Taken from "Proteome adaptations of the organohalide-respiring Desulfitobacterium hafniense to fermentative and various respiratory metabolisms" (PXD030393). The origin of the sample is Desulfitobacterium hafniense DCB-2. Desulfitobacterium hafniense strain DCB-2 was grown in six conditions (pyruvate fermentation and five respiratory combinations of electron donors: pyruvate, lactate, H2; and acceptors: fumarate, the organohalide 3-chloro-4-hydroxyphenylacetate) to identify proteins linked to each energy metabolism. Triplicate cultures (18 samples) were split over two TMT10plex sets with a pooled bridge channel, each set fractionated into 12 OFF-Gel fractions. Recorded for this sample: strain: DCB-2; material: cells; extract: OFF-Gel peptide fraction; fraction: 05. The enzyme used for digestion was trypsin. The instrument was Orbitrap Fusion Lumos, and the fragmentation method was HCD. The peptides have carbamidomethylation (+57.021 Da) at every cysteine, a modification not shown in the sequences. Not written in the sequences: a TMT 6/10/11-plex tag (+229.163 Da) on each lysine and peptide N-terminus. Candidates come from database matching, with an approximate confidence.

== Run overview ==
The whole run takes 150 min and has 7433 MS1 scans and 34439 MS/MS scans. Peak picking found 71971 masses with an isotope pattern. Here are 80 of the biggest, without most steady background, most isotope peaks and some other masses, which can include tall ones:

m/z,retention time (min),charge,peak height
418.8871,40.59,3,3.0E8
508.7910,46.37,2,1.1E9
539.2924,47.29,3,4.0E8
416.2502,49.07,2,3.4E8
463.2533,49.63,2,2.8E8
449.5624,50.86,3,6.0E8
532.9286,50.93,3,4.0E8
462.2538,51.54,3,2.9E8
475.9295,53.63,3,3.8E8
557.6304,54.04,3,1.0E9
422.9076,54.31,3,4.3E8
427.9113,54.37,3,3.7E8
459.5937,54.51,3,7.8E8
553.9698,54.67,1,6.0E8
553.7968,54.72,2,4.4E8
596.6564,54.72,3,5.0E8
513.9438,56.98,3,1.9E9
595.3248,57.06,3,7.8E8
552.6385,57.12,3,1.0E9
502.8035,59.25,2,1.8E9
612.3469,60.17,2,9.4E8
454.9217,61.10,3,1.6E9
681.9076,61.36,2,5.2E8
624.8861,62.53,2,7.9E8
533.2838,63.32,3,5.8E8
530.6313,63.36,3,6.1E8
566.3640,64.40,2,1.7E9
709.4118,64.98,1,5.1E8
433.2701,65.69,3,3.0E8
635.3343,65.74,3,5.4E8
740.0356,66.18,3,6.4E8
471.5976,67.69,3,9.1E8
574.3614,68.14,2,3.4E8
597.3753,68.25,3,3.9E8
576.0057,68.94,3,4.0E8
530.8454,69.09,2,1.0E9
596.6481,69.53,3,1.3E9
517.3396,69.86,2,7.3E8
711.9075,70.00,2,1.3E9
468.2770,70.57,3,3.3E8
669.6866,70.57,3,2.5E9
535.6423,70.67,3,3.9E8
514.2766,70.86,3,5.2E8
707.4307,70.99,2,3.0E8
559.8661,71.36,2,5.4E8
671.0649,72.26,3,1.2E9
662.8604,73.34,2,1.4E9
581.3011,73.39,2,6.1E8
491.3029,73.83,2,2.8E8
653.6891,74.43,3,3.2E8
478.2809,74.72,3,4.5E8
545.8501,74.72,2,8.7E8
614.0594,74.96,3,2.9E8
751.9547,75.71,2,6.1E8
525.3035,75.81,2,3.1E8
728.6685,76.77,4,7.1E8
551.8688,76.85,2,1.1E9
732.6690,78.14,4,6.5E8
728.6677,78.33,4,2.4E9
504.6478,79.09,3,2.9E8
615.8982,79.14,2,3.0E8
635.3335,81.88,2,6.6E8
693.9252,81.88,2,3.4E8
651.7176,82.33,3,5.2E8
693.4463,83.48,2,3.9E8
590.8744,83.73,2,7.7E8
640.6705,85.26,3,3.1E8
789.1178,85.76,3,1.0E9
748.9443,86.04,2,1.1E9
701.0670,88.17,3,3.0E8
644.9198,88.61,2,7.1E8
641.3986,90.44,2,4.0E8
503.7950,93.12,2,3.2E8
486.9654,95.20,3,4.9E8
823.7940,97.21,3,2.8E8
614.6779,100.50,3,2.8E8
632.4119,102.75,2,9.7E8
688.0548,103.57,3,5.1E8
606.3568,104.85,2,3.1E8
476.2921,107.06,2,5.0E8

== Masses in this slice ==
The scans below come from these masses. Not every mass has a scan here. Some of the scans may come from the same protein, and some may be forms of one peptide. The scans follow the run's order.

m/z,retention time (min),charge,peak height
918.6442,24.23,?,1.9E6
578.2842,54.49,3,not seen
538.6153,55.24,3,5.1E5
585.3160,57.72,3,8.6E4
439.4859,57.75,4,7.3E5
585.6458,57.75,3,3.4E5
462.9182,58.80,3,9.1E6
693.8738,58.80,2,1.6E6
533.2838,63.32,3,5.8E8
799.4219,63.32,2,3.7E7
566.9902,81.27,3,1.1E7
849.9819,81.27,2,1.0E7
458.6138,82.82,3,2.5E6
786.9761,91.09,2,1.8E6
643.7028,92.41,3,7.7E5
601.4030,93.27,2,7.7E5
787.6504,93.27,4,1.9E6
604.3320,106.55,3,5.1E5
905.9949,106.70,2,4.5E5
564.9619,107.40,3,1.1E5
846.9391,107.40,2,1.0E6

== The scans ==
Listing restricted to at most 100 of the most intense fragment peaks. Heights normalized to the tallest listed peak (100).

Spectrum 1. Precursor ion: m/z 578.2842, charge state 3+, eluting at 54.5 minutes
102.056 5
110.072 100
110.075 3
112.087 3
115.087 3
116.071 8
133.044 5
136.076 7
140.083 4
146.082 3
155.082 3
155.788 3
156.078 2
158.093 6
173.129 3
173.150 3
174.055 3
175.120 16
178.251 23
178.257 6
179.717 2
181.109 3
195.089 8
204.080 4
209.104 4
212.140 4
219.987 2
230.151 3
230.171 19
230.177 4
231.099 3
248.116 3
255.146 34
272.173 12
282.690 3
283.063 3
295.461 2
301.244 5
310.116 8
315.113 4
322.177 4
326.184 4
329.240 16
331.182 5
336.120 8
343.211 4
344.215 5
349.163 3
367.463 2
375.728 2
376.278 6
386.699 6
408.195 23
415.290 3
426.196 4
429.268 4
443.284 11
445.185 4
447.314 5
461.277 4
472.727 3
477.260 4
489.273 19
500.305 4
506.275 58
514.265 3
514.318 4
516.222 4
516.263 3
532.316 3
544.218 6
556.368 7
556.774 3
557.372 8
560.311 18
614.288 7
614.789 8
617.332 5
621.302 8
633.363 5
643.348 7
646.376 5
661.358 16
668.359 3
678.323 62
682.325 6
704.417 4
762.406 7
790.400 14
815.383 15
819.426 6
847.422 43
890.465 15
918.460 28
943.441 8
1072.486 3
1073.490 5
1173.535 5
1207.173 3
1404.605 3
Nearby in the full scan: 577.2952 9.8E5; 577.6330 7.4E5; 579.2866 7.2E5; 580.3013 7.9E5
Fragment annotation: y1 +R (175.120) | y2 +P (272.173) | y3 +A (343.211) | y4 +Y (506.275) | y5 +D (621.302) | y6 +G (678.323) | y7 +H (815.383) | y7²⁺ (408.195) | y9 +GA (943.441) | y10 +E (1072.486) | y11 +T (1173.535) | y13 +CA (1404.605) | b1 +V (329.240) | b2 +C (489.273) | b3 +A (560.311) | b4 +T (661.358) | b5 +E (790.400) | b6 +G (847.422) | b7 +A (918.460) | b9²⁺ +HG (556.774) | b10²⁺ +D (614.288) | y1-NH3 (158.093) | y2-NH3 (255.146) | y3-NH3 (326.184) | b4-H2O (643.348) | a1 (301.244) | a2 (461.277) | a3 (532.316) | a4 (633.363) | a5 (762.406) | a6 (819.426) | a7 (890.465) | int. AH-CO (181.109) | int. HG (195.089) | int. AH (209.104) | int. TE (231.099) | int. HGD (310.116) | int. GDY (336.120) | immonium E (102.056) | immonium H (110.072) | immonium R-NH3 (112.087) | immonium C(cam) (133.044) | immonium Y (136.076) | tag ion (230.171) | b10²⁺ isotope (614.789)
Putative peptide: VCATEGAHGDYAPR
Certainty: confident
Protein: Glucokinase (glk, B8G1E1)

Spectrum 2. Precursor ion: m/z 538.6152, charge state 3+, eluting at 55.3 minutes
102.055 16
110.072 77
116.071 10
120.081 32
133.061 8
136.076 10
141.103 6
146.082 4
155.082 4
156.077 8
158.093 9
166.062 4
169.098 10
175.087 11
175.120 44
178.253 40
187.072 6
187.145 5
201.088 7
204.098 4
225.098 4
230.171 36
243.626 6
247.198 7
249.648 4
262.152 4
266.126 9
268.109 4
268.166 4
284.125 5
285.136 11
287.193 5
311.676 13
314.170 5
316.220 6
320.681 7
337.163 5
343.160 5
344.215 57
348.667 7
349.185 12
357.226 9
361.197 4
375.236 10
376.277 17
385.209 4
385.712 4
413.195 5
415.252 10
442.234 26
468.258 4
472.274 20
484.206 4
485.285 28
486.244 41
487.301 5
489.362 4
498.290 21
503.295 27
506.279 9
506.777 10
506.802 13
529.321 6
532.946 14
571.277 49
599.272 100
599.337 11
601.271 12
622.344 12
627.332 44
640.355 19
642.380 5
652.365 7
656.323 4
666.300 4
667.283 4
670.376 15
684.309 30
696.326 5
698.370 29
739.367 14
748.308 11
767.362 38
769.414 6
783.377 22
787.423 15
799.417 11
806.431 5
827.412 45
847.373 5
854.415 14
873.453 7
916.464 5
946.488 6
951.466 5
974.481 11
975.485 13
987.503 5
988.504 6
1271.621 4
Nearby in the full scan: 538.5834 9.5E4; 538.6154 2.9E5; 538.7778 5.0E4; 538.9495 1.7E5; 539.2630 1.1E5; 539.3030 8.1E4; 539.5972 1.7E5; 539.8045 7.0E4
Fragment annotation: no assignments
Putative peptide: unidentified

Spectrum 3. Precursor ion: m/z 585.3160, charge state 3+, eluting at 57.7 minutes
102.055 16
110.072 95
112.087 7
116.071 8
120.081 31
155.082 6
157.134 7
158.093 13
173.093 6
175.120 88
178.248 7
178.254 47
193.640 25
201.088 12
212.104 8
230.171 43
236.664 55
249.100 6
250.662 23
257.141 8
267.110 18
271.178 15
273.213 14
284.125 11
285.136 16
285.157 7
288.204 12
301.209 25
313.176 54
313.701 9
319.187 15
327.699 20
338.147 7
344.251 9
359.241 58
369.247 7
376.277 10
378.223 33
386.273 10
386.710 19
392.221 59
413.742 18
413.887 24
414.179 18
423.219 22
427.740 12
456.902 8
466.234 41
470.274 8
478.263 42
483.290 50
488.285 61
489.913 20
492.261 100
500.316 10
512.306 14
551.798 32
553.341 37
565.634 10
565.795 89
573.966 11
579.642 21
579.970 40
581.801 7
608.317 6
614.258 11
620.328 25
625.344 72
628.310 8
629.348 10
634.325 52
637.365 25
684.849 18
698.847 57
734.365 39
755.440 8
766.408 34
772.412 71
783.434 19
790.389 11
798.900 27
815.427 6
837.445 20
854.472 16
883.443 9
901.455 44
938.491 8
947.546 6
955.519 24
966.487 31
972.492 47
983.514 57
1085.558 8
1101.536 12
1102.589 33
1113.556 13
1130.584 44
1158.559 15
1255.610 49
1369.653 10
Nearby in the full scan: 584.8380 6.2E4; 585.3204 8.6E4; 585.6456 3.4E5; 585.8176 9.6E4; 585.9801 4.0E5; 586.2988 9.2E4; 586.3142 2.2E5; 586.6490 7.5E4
Fragment annotation: y1 +R (175.120) | y2 +L (288.204) | y3 +A (359.241) | b1 +R (386.273) | b1²⁺ (193.640) | b2 +N (500.316) | b2²⁺ (250.662) | b4²⁺ +PG (327.699) | b5 +E (783.434) | b5²⁺ (392.221) | b6 +A (854.472) | b6²⁺ (427.740) | b7 +E (983.514) | b7²⁺ (492.261) | b8 +F (1130.584) | b8²⁺ (565.795) | b9²⁺ +H (634.325) | y1-NH3 (158.093) | y2-NH3 (271.178) | y4-NH3 (470.274) | y7-NH3 (883.443) | b2-NH3 (483.290) | b4-NH3 (637.365) | b4-NH3²⁺ (319.187) | b5-NH3 (766.408) | b6-NH3 (837.445) | b7-NH3 (966.487) | b8-NH3 (1113.556) | a5 (755.440) | a7 (955.519) | a8 (1102.589) | prec-NH3³⁺ (579.642) | int. PG (155.082) | int. EA-CO (173.093) | int. EA (201.088) | int. NP (212.104) | int. FH-CO (257.141) | int. PGE (284.125) | int. FH (285.136) | int. EFH (414.179) | immonium E (102.055) | immonium H (110.072) | immonium R-NH3 (112.087) | immonium F (120.081) | tag ion (230.171)
Putative peptide: RNPGEAEFHQALR
Certainty: confident
Protein: Glutamate dehydrogenase (Dhaf_4852, B8G0B1)

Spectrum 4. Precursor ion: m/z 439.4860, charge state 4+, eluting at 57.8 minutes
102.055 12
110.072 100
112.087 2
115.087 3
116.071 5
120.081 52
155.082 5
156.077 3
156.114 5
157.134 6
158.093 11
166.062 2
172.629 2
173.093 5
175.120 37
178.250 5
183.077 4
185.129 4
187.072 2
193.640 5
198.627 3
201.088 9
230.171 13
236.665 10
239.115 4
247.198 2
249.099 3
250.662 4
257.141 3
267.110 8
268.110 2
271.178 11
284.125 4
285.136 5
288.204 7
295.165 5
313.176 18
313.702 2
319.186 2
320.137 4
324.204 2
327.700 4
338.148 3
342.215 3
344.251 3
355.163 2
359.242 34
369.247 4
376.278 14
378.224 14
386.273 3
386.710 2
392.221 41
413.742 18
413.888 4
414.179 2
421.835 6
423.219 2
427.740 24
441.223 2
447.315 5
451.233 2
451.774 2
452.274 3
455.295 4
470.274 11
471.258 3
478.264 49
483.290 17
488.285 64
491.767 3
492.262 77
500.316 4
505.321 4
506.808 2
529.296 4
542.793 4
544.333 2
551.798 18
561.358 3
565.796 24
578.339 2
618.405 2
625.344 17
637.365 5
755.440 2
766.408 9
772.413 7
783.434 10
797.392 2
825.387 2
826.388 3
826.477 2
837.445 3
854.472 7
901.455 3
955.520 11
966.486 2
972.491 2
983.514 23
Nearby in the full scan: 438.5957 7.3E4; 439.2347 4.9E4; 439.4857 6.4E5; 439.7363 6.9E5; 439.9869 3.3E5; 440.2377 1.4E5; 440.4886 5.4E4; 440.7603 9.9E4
Compared with scan 3, the neutral mass is about 0.99 Da heavier. The peaks in common include that scan's b6, b6²⁺, b7, b7²⁺, b8²⁺, y1, y2 and y3.
Fragment annotation: y1 +R (175.120) | y2 +L (288.204) | y3 +A (359.242) | y4 +Q(+0.98) (488.285) | y5 +H (625.344) | y5²⁺ (313.176) | y6 +F (772.413) | y6²⁺ (386.710) | y7 +E (901.455) | y7²⁺ (451.233) | y8 +A (972.491) | b1 +R (386.273) | b1²⁺ (193.640) | b2 +N (500.316) | b2²⁺ (250.662) | b4²⁺ +PG (327.700) | b5 +E (783.434) | b5²⁺ (392.221) | b6 +A (854.472) | b6²⁺ (427.740) | b7 +E (983.514) | b7²⁺ (492.262) | b8²⁺ +F (565.796) | b9³⁺ +H (423.219) | y1-NH3 (158.093) | y2-NH3 (271.178) | y3-NH3 (342.215) | y4-H2O (470.274) | y4-NH3 (471.258) | b2-NH3 (483.290) | b4-NH3 (637.365) | b4-NH3²⁺ (319.186) | b5-NH3 (766.408) | b6-NH3 (837.445) | b7-NH3 (966.486) | a5 (755.440) | a6 (826.477) | a7 (955.520) | int. PG (155.082) | int. AL-CO (157.134) | int. EA-CO (173.093) | int. EA-H2O (183.077) | int. AL (185.129) | int. GE (187.072) | int. EA (201.088) | int. HQ(+0.98)-CO (239.115) | int. FH-CO (257.141) | int. HQ(+0.98) (267.110) | int. PGE (284.125) | int. FH (285.136) | int. HQ(+0.98)A (338.148) | int. PGEA (355.163) | int. EFH (414.179) | immonium E (102.055) | immonium H (110.072) | immonium R-NH3 (112.087) | immonium F (120.081) | tag ion (230.171)
Putative peptide: RNPGEAEFHQ(+0.98)ALR
Certainty: confident
Protein: Glutamate dehydrogenase (Dhaf_4852, B8G0B1)

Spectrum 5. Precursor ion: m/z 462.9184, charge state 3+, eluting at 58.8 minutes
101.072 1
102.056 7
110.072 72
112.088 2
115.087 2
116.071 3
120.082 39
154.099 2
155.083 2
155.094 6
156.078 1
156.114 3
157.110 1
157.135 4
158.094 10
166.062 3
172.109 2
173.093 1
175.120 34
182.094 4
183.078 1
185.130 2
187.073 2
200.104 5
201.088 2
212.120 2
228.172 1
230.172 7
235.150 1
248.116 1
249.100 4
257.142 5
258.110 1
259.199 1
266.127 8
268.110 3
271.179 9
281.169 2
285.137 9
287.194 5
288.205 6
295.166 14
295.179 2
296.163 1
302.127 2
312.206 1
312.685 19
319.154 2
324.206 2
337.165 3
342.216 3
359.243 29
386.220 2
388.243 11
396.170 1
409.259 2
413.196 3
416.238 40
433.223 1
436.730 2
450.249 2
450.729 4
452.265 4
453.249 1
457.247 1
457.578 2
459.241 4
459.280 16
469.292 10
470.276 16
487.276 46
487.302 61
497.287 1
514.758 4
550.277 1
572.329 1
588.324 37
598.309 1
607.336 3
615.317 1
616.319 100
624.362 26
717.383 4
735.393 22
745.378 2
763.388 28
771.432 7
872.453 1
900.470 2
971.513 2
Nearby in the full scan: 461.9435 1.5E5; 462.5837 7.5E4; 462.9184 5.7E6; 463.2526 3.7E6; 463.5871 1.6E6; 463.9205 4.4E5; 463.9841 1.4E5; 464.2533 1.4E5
Against scan 3, this peptide measures about 367.19 Da lighter. Recurring here: scan 3's y1, y2 and y3. Shifted by that mass, divided by the ion's charge: scan 3's b5 to 416.238 (b2 here), b6 to 487.276 (b3 here), b7 to 616.319 (b4 here), b8 to 763.388 (b5 here), b9²⁺ to 450.729 (b6²⁺ here).
Fragment annotation: y1 +R (175.120) | y2 +L (288.205) | y3 +A (359.243) | y4 +Q (487.302) | y5 +H (624.362) | y5²⁺ (312.685) | y6 +F (771.432) | y6²⁺ (386.220) | y7 +E (900.470) | y8 +A (971.513) | b1 +G (287.194) | b2 +E (416.238) | b3 +A (487.276) | b4 +E (616.319) | b5 +F (763.388) | b6²⁺ +H (450.729) | b7²⁺ +Q (514.758) | b8²⁺ +A (550.277) | y1-H2O (157.110) | y1-NH3 (158.094) | y2-NH3 (271.179) | y3-NH3 (342.216) | y4-H2O (469.292) | y4-NH3 (470.276) | y5-NH3 (607.336) | b4-H2O (598.309) | b5-H2O (745.378) | a1 (259.199) | a2 (388.243) | a3 (459.280) | a4 (588.324) | a5 (735.393) | prec-NH3³⁺ (457.247) | int. AL-CO (157.135) | int. QA-CO (172.109) | int. EA-CO (173.093) | int. EA-H2O (183.078) | int. AL (185.130) | int. QA (200.104) | int. EA (201.088) | int. FH-CO (257.142) | int. HQ (266.127) | int. FH (285.137) | int. HQA (337.165) | int. FHQ (413.196) | int. HQAL (450.249) | immonium Q (101.072) | immonium E (102.056) | immonium H (110.072) | immonium R-NH3 (112.088) | immonium F (120.082) | tag ion (230.172) | prec-NH3³⁺ isotope (457.578)
Putative peptide: GEAEFHQALR
Certainty: confident
Protein: Glutamate dehydrogenase (Dhaf_4852, B8G0B1)

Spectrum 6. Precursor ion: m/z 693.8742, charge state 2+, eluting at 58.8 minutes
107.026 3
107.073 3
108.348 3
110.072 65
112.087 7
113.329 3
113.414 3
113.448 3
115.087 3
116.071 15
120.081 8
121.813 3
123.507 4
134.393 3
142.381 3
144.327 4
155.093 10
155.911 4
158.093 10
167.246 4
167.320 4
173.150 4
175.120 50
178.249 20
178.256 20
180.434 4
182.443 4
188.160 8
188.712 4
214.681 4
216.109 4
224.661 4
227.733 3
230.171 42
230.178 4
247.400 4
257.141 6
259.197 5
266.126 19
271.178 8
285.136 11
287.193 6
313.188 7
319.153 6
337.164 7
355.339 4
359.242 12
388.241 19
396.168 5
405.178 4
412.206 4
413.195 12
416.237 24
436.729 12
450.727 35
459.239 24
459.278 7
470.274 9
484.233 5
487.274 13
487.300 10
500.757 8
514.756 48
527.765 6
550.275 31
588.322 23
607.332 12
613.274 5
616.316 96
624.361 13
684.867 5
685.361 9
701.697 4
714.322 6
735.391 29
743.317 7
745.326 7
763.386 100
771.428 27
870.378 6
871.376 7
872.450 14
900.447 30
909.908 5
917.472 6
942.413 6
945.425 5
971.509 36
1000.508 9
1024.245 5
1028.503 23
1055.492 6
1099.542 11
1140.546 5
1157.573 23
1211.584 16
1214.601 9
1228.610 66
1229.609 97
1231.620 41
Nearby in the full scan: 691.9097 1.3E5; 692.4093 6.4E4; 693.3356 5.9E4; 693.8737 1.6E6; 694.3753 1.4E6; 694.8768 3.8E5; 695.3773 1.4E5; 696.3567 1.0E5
Same neutral mass as scan 5, in a different charge state and at about the same time. The peaks in common include scan 5's b7²⁺, b8²⁺, y1, y3, y4, y5, y6 and y8.
Fragment annotation: y1 +R (175.120) | y3 +AL (359.242) | y4 +Q (487.300) | y5 +H (624.361) | y6 +F (771.428) | y8 +AE (971.509) | b1 +G (287.193) | b2 +E (416.237) | b3 +A (487.274) | b4 +E (616.316) | b5 +F (763.386) | b6 +H (900.447) | b6²⁺ (450.727) | b7 +Q (1028.503) | b7²⁺ (514.756) | b8 +A (1099.542) | b8²⁺ (550.275) | y1-NH3 (158.093) | y2-NH3 (271.178) | y4-NH3 (470.274) | y5-NH3 (607.332) | a1 (259.197) | a2 (388.241) | a3 (459.278) | a4 (588.322) | a5 (735.391) | a6 (872.450) | a7 (1000.508) | prec-H2O²⁺ (684.867) | prec-NH3²⁺ (685.361) | int. FH-CO (257.141) | int. HQ (266.126) | int. FH (285.136) | int. QAL (313.188) | int. HQA (337.164) | int. FHQ (413.195) | int. FHQA (484.233) | immonium H (110.072) | immonium R-NH3 (112.087) | immonium F (120.081) | tag ion (230.171)
Putative peptide: GEAEFHQALR
Certainty: confident
Protein: Glutamate dehydrogenase (Dhaf_4852, B8G0B1)

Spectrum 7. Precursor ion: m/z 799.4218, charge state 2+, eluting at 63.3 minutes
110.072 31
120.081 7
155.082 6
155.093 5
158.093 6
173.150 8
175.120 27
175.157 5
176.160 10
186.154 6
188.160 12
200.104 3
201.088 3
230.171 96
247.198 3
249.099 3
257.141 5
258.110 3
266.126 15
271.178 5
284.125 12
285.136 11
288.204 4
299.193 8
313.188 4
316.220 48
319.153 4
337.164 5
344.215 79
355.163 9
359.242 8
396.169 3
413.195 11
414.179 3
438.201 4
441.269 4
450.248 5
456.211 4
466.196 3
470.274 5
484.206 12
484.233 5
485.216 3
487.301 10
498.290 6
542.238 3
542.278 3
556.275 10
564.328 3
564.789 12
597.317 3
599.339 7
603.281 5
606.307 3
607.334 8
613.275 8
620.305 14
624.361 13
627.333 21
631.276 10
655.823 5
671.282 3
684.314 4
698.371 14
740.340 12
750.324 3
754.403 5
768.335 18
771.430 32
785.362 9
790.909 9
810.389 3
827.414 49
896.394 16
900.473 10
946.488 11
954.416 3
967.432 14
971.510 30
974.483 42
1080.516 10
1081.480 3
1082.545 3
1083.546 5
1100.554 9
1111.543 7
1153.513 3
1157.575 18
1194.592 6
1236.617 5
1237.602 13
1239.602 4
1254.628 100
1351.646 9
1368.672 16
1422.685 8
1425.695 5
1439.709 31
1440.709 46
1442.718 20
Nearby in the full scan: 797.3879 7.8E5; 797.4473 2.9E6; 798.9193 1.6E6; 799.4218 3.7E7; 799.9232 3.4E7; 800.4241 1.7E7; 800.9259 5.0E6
Relative to scan 3, the neutral mass is about 156.10 Da lighter. Shared peaks include scan 3's y1, y2 and y3. Shifted by that mass: that scan's b2 to 344.215 (b1 here), b5 to 627.333 (b4 here), b6 to 698.371 (b5 here), b7 to 827.414 (b6 here), b8 to 974.483 (b7 here).
Fragment annotation: y1 +R (175.120) | y2 +L (288.204) | y3 +A (359.242) | y4 +Q (487.301) | y5 +H (624.361) | y6 +F (771.430) | y7 +E (900.473) | y8 +A (971.510) | y9 +E (1100.554) | y10 +G (1157.575) | y11 +P (1254.628) | b1 +N (344.215) | b2 +P (441.269) | b3 +G (498.290) | b4 +E (627.333) | b5 +A (698.371) | b6 +E (827.414) | b7 +F (974.483) | b8 +H (1111.543) | b8²⁺ (556.275) | b9 +Q (1239.602) | b9²⁺ (620.305) | b10²⁺ +A (655.823) | y1-NH3 (158.093) | y2-NH3 (271.178) | y4-NH3 (470.274) | y5-NH3 (607.334) | y6-NH3 (754.403) | y9-H2O (1082.545) | y11-H2O (1236.617) | y11-NH3 (1237.602) | b6-NH3 (810.389) | a1 (316.220) | a4 (599.339) | a7 (946.488) | a8 (1083.546) | prec-NH3²⁺ (790.909) | int. PG (155.082) | int. QA (200.104) | int. EA (201.088) | int. FH-CO (257.141) | int. GEA (258.110) | int. HQ (266.126) | int. PGE (284.125) | int. FH (285.136) | int. QAL (313.188) | int. HQA (337.164) | int. PGEA (355.163) | int. EFH-H2O (396.169) | int. FHQ (413.195) | int. EFH (414.179) | int. HQAL (450.248) | int. PGEAE (484.206) | int. FHQA (484.233) | int. AEFH (485.216) | int. EFHQ (542.238) | int. PGEAEF (631.276) | immonium H (110.072) | immonium F (120.081) | tag ion (230.171)
Putative peptide: NPGEAEFHQALR
Certainty: confident
Protein: Glutamate dehydrogenase (Dhaf_4852, B8G0B1)

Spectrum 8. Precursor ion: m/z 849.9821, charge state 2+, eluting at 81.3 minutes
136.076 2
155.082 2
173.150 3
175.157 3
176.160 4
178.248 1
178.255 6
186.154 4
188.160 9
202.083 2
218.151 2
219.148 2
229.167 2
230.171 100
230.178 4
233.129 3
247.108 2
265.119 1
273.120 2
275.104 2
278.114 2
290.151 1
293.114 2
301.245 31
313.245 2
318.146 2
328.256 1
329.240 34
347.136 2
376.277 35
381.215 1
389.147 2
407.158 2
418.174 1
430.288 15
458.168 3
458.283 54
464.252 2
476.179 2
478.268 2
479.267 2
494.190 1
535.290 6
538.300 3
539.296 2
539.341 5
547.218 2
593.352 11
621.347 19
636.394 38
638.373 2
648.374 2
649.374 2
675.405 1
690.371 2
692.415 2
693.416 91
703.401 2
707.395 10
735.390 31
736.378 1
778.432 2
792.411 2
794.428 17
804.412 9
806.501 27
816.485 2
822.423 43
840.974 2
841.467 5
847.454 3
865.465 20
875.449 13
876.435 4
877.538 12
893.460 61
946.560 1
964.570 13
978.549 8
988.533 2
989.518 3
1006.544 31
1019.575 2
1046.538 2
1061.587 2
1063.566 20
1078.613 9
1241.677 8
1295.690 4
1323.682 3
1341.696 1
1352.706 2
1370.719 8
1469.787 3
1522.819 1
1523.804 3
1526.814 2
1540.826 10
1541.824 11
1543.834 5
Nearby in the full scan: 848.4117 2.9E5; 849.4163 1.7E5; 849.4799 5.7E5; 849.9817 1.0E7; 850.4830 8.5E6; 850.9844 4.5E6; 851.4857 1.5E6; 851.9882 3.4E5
Fragment annotation: y1 +K (376.277) | y2 +Y (539.341) | y3 +P (636.394) | y4 +G (693.416) | y5 +I (806.501) | y6 +A (877.538) | y7 +S (964.570) | y8 +N (1078.613) | y9 +Y (1241.677) | y10 +E (1370.719) | b1 +V (329.240) | b2 +E (458.283) | b3 +Y (621.347) | b4 +N (735.390) | b5 +S (822.423) | b6 +A (893.460) | b7 +I (1006.544) | b8 +G (1063.566) | b10 +PY (1323.682) | y4-H2O (675.405) | y7-H2O (946.560) | y8-NH3 (1061.587) | y10-H2O (1352.706) | b5-H2O (804.412) | b6-H2O (875.449) | b6-NH3 (876.435) | b7-H2O (988.533) | b7-NH3 (989.518) | b8-NH3 (1046.538) | a1 (301.245) | a2 (430.288) | a3 (593.352) | a4 (707.395) | a5 (794.428) | a6 (865.465) | a7 (978.549) | a10 (1295.690) | prec-H2O²⁺ (840.974) | prec-NH3²⁺ (841.467) | int. GP (155.082) | int. NS (202.083) | int. EY-CO (265.119) | int. NSA (273.120) | int. EY-H2O (275.104) | int. YN (278.114) | int. EY (293.114) | int. GPY (318.146) | int. EYN-H2O (389.147) | int. EYN (407.158) | int. EYNS (494.190) | immonium Y (136.076) | tag ion (230.171)
Putative peptide: VEYNSAIGPYK
Certainty: confident
Protein: Glutamate dehydrogenase (Dhaf_4852, B8G0B1)

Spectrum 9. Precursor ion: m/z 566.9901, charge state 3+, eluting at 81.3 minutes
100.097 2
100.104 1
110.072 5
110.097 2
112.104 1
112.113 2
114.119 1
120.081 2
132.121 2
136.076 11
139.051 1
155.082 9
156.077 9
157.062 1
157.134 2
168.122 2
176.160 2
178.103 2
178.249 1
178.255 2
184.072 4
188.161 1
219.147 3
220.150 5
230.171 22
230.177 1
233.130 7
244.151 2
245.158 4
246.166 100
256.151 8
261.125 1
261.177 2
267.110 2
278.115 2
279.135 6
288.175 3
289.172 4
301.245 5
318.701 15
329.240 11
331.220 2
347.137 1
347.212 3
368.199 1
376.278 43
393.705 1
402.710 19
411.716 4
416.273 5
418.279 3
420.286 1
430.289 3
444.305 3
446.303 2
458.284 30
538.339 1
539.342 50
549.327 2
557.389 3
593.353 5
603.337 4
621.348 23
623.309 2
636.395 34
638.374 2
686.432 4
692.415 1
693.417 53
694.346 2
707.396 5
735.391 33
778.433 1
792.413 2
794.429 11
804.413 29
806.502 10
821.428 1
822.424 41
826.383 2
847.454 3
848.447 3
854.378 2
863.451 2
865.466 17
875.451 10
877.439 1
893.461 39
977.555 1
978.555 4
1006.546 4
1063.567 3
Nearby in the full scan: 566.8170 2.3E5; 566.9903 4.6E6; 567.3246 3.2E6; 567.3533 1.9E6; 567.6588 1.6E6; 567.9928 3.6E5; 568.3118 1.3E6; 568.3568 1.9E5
Same neutral mass as scan 8, in a different charge state and at about the same time. Recurring here: scan 8's b6, b7, b8, y1, y2, y3, y4 and y5.
Fragment annotation: y1 +K (376.278) | y2 +Y (539.342) | y3 +P (636.395) | y3²⁺ (318.701) | y4 +G (693.417) | y4²⁺ (347.212) | y5 +I (806.502) | b1 +V (329.240) | b2 +E (458.284) | b3 +Y (621.348) | b4 +N (735.391) | b5 +S (822.424) | b6 +A (893.461) | b7 +I (1006.546) | b8 +G (1063.567) | b3-H2O (603.337) | b5-H2O (804.413) | b6-H2O (875.451) | a1 (301.245) | a2 (430.289) | a3 (593.353) | a4 (707.396) | a5 (794.429) | a6 (865.466) | a7 (978.555) | int. GP (155.082) | int. PY-CO (233.130) | int. PY (261.125) | int. YN (278.115) | immonium Y (136.076) | tag ion (230.171)
Putative peptide: VEYNSAIGPYK
Certainty: confident
Protein: Glutamate dehydrogenase (Dhaf_4852, B8G0B1)

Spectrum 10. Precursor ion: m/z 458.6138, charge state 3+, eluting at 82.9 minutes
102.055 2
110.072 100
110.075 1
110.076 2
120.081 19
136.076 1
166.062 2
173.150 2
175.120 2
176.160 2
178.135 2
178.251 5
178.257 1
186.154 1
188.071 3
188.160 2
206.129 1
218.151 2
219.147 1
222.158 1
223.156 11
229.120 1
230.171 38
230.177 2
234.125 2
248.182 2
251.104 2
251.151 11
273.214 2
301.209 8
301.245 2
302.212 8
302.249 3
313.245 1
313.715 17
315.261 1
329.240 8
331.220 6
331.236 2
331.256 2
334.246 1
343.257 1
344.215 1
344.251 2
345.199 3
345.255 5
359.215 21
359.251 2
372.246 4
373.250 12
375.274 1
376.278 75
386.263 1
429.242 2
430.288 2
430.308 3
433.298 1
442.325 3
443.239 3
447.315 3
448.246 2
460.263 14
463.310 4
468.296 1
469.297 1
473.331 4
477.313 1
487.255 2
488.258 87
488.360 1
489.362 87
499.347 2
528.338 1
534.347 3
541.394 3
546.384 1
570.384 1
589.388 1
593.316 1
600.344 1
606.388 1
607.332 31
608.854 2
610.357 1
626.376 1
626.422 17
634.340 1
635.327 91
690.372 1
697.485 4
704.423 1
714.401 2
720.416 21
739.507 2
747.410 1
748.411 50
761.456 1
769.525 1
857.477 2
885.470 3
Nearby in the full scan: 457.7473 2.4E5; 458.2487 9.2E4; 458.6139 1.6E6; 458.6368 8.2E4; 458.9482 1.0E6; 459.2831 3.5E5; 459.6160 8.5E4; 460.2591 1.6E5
Fragment annotation: y1 +K (376.278) | y2 +L (489.362) | y3 +H (626.422) | y3²⁺ (313.715) | y4 +L (739.507) | b1 +E (359.215) | b2 +E (488.258) | b3 +F (635.327) | b4 +L (748.411) | b5 +H (885.470) | b5²⁺ (443.239) | y1-NH3 (359.251) | a1 (331.220) | a2 (460.263) | a3 (607.332) | a4 (720.416) | a5 (857.477) | int. LH-CO (223.156) | int. LH (251.151) | immonium E (102.055) | immonium H (110.072) | immonium F (120.081) | tag ion (230.171)
Putative peptide: EEFLHLK
Certainty: confident
Protein: DEAD_2 domain protein (Dhaf_2947, B8FYP7)

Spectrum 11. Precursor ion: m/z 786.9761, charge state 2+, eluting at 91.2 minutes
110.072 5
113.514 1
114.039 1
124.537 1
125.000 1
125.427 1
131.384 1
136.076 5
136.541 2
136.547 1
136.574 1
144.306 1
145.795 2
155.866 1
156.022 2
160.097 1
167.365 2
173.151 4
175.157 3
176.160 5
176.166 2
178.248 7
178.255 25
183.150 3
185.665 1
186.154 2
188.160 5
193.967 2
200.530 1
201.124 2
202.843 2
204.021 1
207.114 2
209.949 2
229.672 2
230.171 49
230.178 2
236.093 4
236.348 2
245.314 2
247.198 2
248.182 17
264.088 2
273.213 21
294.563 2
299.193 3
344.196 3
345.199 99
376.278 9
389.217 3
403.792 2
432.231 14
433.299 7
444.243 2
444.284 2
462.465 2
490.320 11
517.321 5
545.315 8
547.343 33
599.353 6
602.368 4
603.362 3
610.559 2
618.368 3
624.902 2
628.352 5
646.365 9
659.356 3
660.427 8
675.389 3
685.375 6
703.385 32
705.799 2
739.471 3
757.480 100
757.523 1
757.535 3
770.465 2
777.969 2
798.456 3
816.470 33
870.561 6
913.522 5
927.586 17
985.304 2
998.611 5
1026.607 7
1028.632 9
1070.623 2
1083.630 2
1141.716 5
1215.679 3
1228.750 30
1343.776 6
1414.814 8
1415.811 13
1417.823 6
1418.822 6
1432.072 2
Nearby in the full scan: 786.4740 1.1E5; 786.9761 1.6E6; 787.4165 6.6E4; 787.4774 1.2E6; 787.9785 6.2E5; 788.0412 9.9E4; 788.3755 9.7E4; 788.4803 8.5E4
Fragment annotation: y1 +K (376.278) | y2 +G (433.299) | y3 +G (490.320) | y4 +G (547.343) | y5 +I (660.427) | y6 +P (757.480) | y7 +L (870.561) | y8 +G (927.586) | y9 +T (1028.632) | y10 +L (1141.716) | y11 +S (1228.750) | b1 +N(+0.98) (345.199) | b2 +S (432.231) | b3 +L (545.315) | b4 +T (646.365) | b5 +G (703.385) | b6 +L (816.470) | b7 +P (913.522) | b8 +I (1026.607) | b9 +G (1083.630) | b4-H2O (628.352) | b5-H2O (685.375) | b6-H2O (798.456) | a3 (517.321) | a4 (618.368) | a5 (675.389) | a8 (998.611) | prec-H2O²⁺ (777.969) | int. SL (201.124) | tag ion (230.171)
Putative peptide: N(+0.98)SLTGLPIGGGK
Certainty: confident
Protein: Glutamate dehydrogenase (Dhaf_4852, B8G0B1)

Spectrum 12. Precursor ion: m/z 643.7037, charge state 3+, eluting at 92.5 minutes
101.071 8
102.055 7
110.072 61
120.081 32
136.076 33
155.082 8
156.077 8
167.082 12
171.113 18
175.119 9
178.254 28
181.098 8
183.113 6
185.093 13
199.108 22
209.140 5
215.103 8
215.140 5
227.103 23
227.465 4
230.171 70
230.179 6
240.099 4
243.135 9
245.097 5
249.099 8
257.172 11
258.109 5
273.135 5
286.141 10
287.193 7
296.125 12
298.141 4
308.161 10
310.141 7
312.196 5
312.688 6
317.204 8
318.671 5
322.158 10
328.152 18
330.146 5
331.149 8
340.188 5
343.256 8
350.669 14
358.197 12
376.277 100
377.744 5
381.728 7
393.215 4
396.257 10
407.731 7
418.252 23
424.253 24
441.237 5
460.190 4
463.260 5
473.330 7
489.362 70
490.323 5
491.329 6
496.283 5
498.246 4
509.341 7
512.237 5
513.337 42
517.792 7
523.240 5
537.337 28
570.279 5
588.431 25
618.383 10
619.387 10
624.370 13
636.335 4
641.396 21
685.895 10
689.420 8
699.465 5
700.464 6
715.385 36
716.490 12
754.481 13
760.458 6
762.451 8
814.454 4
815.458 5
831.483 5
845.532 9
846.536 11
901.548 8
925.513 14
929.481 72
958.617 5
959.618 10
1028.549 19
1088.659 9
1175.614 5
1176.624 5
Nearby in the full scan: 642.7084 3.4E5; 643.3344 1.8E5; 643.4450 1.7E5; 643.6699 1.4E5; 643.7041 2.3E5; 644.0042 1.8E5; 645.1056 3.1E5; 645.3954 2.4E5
Fragment annotation: y1 +K (376.277) | y2 +H (513.337) | y2²⁺ (257.172) | y3 +Q (641.396) | y4 +L (754.481) | y4²⁺ (377.744) | y5 +F (901.548) | b1 +S (317.204) | b2 +T (418.252) | b5 +PEA (715.385) | b6 +V (814.454) | b7 +D (929.481) | b8 +V (1028.549) | b9 +F (1175.614) | y3-NH3 (624.370) | y3-NH3²⁺ (312.688) | int. AVD (286.141) | int. PEA (298.141) | int. TPE-H2O (310.141) | int. TPE (328.152) | int. PEAVD (512.237) | immonium Q (101.071) | immonium E (102.055) | immonium H (110.072) | immonium F (120.081) | tag ion (230.171) | b9 isotope (1176.624)
Putative peptide: STPEAVDVFLQHK
Certainty: confident
Protein: Glutamate dehydrogenase (Dhaf_4852, B8G0B1)

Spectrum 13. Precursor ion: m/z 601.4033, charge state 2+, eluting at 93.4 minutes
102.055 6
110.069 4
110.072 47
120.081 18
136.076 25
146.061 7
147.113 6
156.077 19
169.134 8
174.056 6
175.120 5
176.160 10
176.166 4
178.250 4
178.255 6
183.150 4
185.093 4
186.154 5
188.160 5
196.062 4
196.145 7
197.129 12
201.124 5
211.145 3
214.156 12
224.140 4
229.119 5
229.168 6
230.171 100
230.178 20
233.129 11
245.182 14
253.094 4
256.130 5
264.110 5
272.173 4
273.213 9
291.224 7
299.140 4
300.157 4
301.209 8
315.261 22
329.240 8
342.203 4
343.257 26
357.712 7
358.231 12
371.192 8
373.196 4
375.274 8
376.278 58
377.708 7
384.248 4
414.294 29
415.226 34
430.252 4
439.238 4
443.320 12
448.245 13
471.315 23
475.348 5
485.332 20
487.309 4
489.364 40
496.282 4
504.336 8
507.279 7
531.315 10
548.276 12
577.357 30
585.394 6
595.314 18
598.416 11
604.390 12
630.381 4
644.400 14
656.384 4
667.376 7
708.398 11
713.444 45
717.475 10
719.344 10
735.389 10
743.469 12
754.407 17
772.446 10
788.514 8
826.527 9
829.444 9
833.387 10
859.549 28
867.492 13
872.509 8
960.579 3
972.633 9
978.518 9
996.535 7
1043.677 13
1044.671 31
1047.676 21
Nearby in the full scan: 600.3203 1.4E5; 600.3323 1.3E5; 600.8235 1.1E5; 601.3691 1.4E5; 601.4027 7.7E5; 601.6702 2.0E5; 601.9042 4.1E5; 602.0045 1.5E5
Fragment annotation: y1 +K (376.278) | y2 +L (489.364) | y3 +D (604.390) | y4 +L (717.475) | y5 +A (788.514) | y6 +A (859.549) | b1 +L (343.257) | b2 +A (414.294) | b3 +A (485.332) | b4 +L (598.416) | b5 +D (713.444) | b6 +L (826.527) | a1 (315.261) | int. ALD (300.157) | int. LDL (342.203) | int. AALD (371.192) | tag ion (230.171)
Putative peptide: LAALDLK
Certainty: possible
Other contenders: IAALDIK - unlikely
Mass alone cannot separate the I and L versions.
Protein: Spermidine/putrescine import ATP-binding protein PotA (potA, Q24XJ2)

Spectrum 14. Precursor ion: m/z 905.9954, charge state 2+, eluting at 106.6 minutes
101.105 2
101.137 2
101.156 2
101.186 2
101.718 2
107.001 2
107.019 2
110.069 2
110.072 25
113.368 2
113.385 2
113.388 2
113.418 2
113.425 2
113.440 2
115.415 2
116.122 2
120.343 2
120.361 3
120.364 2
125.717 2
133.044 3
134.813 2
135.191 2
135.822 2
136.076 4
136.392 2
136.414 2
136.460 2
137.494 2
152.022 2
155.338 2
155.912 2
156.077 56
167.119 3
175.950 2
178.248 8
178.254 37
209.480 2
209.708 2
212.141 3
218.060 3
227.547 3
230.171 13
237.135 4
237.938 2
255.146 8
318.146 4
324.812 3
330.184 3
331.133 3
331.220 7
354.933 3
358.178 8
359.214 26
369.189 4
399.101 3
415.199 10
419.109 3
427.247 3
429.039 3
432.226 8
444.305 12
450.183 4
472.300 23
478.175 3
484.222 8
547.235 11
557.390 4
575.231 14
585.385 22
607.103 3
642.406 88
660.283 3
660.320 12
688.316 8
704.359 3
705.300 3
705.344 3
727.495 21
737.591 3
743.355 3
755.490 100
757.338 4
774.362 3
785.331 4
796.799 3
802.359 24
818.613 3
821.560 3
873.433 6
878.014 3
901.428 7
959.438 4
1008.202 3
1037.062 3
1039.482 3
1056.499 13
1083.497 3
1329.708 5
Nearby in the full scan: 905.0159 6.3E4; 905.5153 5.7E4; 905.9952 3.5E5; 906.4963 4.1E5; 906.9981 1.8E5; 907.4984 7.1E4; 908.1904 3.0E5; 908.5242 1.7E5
Fragment annotation: y1 +H (156.077) | y2 +V (255.146) | y3 +N (369.189) | y8 (959.438) | y9 +P (1056.499) | b1 +E (359.214) | b2 +I (472.300) | b3 +L (585.385) | b4 +G (642.406) | b5 +L (755.490) | b10 (1329.708) | y2-H2O (237.135) | a1 (331.220) | a2 (444.305) | a3 (557.390) | a5 (727.495) | int. GC (218.060) | int. PYG (318.146) | int. PPY (358.178) | int. PPYG (415.199) | int. PYGC (478.175) | int. PPYGC (575.231) | int. PPYGCI (688.316) | int. PYGCIN (705.300) | immonium H (110.072) | immonium C(cam) (133.044) | immonium Y (136.076) | tag ion (230.171)
Putative peptide: EILGLPPYGCINVH
Certainty: confident
Protein: Methionyl-tRNA formyltransferase (fmt, B8FS80)

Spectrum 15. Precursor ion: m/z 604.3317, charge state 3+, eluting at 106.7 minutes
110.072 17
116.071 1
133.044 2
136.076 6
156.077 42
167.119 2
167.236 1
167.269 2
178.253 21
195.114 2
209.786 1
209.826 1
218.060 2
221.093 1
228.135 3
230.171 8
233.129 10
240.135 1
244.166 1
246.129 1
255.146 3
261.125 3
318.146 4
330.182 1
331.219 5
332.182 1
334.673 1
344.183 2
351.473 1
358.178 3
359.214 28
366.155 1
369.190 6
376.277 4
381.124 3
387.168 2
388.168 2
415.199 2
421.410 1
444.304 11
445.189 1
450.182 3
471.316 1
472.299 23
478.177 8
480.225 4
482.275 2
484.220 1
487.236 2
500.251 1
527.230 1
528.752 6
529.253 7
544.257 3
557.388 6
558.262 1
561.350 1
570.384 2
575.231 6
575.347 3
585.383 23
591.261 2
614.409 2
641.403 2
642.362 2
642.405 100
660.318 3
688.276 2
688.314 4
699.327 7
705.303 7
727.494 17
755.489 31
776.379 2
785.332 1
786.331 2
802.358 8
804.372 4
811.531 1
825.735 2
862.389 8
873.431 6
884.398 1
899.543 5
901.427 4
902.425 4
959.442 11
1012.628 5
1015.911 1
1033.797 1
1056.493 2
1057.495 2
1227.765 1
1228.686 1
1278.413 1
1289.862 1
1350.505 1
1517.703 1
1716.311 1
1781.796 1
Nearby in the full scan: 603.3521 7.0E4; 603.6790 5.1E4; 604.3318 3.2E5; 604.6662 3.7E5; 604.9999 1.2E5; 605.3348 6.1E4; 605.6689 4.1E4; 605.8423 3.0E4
Same neutral mass as scan 14, at another charge and at about the same time. Recurring here: scan 14's b3, b4, b5, y1, y2, y3, y8 and y9.
Fragment annotation: y1 +H (156.077) | y2 +V (255.146) | y3 +N (369.190) | y4 +I (482.275) | y6 +GC (699.327) | y7 +Y (862.389) | y8 +P (959.442) | y8²⁺ (480.225) | y9 +P (1056.493) | y9²⁺ (528.752) | b1 +E (359.214) | b2 +I (472.299) | b3 +L (585.383) | b4 +G (642.405) | b5 +L (755.489) | y4-NH3²⁺ (233.129) | a1 (331.219) | a2 (444.304) | a3 (557.388) | a4 (614.409) | a5 (727.494) | int. PP-CO (167.119) | int. PP (195.114) | int. GC (218.060) | int. YG (221.093) | int. IN (228.135) | int. PY (261.125) | int. PYG (318.146) | int. PPY (358.178) | int. YGC (381.124) | int. CIN (388.168) | int. PPYG (415.199) | int. GCIN (445.189) | int. PYGC (478.177) | int. CINV (487.236) | int. PPYGC (575.231) | int. PYGCI (591.261) | int. PPYGCI (688.314) | int. PYGCIN (705.303) | immonium H (110.072) | immonium C(cam) (133.044) | immonium Y (136.076) | tag ion (230.171) | y9²⁺ isotope (529.253) | y9 isotope (1057.495)
Putative peptide: EILGLPPYGCINVH
Certainty: confident
Protein: Methionyl-tRNA formyltransferase (fmt, B8FS80)

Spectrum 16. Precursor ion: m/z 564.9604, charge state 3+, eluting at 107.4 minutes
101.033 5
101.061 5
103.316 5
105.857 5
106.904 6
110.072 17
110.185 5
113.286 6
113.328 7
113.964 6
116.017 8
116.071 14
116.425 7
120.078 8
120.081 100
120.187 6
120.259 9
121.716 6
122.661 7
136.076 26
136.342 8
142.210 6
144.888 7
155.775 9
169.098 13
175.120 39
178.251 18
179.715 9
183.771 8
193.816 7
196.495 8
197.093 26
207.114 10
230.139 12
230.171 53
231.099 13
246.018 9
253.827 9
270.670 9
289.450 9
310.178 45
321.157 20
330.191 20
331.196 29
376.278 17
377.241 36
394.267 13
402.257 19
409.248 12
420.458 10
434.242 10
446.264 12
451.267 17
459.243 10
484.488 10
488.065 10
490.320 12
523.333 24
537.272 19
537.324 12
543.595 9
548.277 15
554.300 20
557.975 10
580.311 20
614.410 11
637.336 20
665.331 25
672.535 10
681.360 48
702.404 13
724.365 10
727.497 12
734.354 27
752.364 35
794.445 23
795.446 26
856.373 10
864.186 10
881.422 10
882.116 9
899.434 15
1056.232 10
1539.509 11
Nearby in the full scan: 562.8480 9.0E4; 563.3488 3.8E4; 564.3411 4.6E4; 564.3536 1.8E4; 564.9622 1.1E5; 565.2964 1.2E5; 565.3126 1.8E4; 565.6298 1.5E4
Fragment annotation: y1 +R (175.120) | y3 +LY (451.267) | y4 +E (580.311) | y5 +T (681.360) | y6 +I (794.445) | b1 +F (377.241) | b2 +C (537.272) | b3 +Q (665.331) | b4 +S (752.364) | b5 +F (899.434) | y2-NH3 (321.157) | y3-NH3 (434.242) | b4-H2O (734.354) | b5-H2O (881.422) | a3 (637.336) | a4 (724.365) | immonium F (120.081) | immonium Y (136.076) | tag ion (230.171)
Putative peptide: FCQSFITELYR
Certainty: confident
Protein: Glutamate dehydrogenase (Dhaf_4852, B8G0B1)

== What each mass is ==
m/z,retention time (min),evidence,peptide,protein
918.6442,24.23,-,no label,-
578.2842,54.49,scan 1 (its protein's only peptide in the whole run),VCATEGAHGDYAPR,glk (rests on one peptide)
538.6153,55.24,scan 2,no label,-
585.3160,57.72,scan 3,RNPGEAEFHQALR,Glutamate dehydrogenase (B8G0B1)
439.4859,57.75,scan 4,RNPGEAEFHQ(+0.98)ALR,Glutamate dehydrogenase (B8G0B1)
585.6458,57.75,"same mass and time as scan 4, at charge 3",RNPGEAEFHQ(+0.98)ALR,Glutamate dehydrogenase (B8G0B1)
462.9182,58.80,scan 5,GEAEFHQALR,Glutamate dehydrogenase (B8G0B1)
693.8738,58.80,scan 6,GEAEFHQALR,Glutamate dehydrogenase (B8G0B1)
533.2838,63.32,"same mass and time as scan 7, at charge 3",NPGEAEFHQALR,Glutamate dehydrogenase (B8G0B1)
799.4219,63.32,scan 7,NPGEAEFHQALR,Glutamate dehydrogenase (B8G0B1)
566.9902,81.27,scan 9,VEYNSAIGPYK,Glutamate dehydrogenase (B8G0B1)
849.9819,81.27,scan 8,VEYNSAIGPYK,Glutamate dehydrogenase (B8G0B1)
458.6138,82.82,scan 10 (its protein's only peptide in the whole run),EEFLHLK,DEAD_2 domain protein (B8FYP7) (rests on one peptide)
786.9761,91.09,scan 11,N(+0.98)SLTGLPIGGGK,Glutamate dehydrogenase (B8G0B1)
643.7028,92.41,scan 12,STPEAVDVFLQHK,Glutamate dehydrogenase (B8G0B1)
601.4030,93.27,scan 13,LAALDLK (I or L uncertain),potA
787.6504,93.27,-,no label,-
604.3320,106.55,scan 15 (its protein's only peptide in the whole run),EILGLPPYGCINVH,fmt (rests on one peptide)
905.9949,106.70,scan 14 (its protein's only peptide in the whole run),EILGLPPYGCINVH,fmt (rests on one peptide)
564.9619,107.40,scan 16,FCQSFITELYR,Glutamate dehydrogenase (B8G0B1)
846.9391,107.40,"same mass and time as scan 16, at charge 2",FCQSFITELYR,Glutamate dehydrogenase (B8G0B1)

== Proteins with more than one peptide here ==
- Scans 3, 4, 5, 6, 7, 8, 9, 11, 12 and 16: 7 peptides of Glutamate dehydrogenase (Dhaf_4852, B8G0B1). These scans cover residues 14-26, 79-89, 114-125, 143-153 and 347-359 of its 444 residues.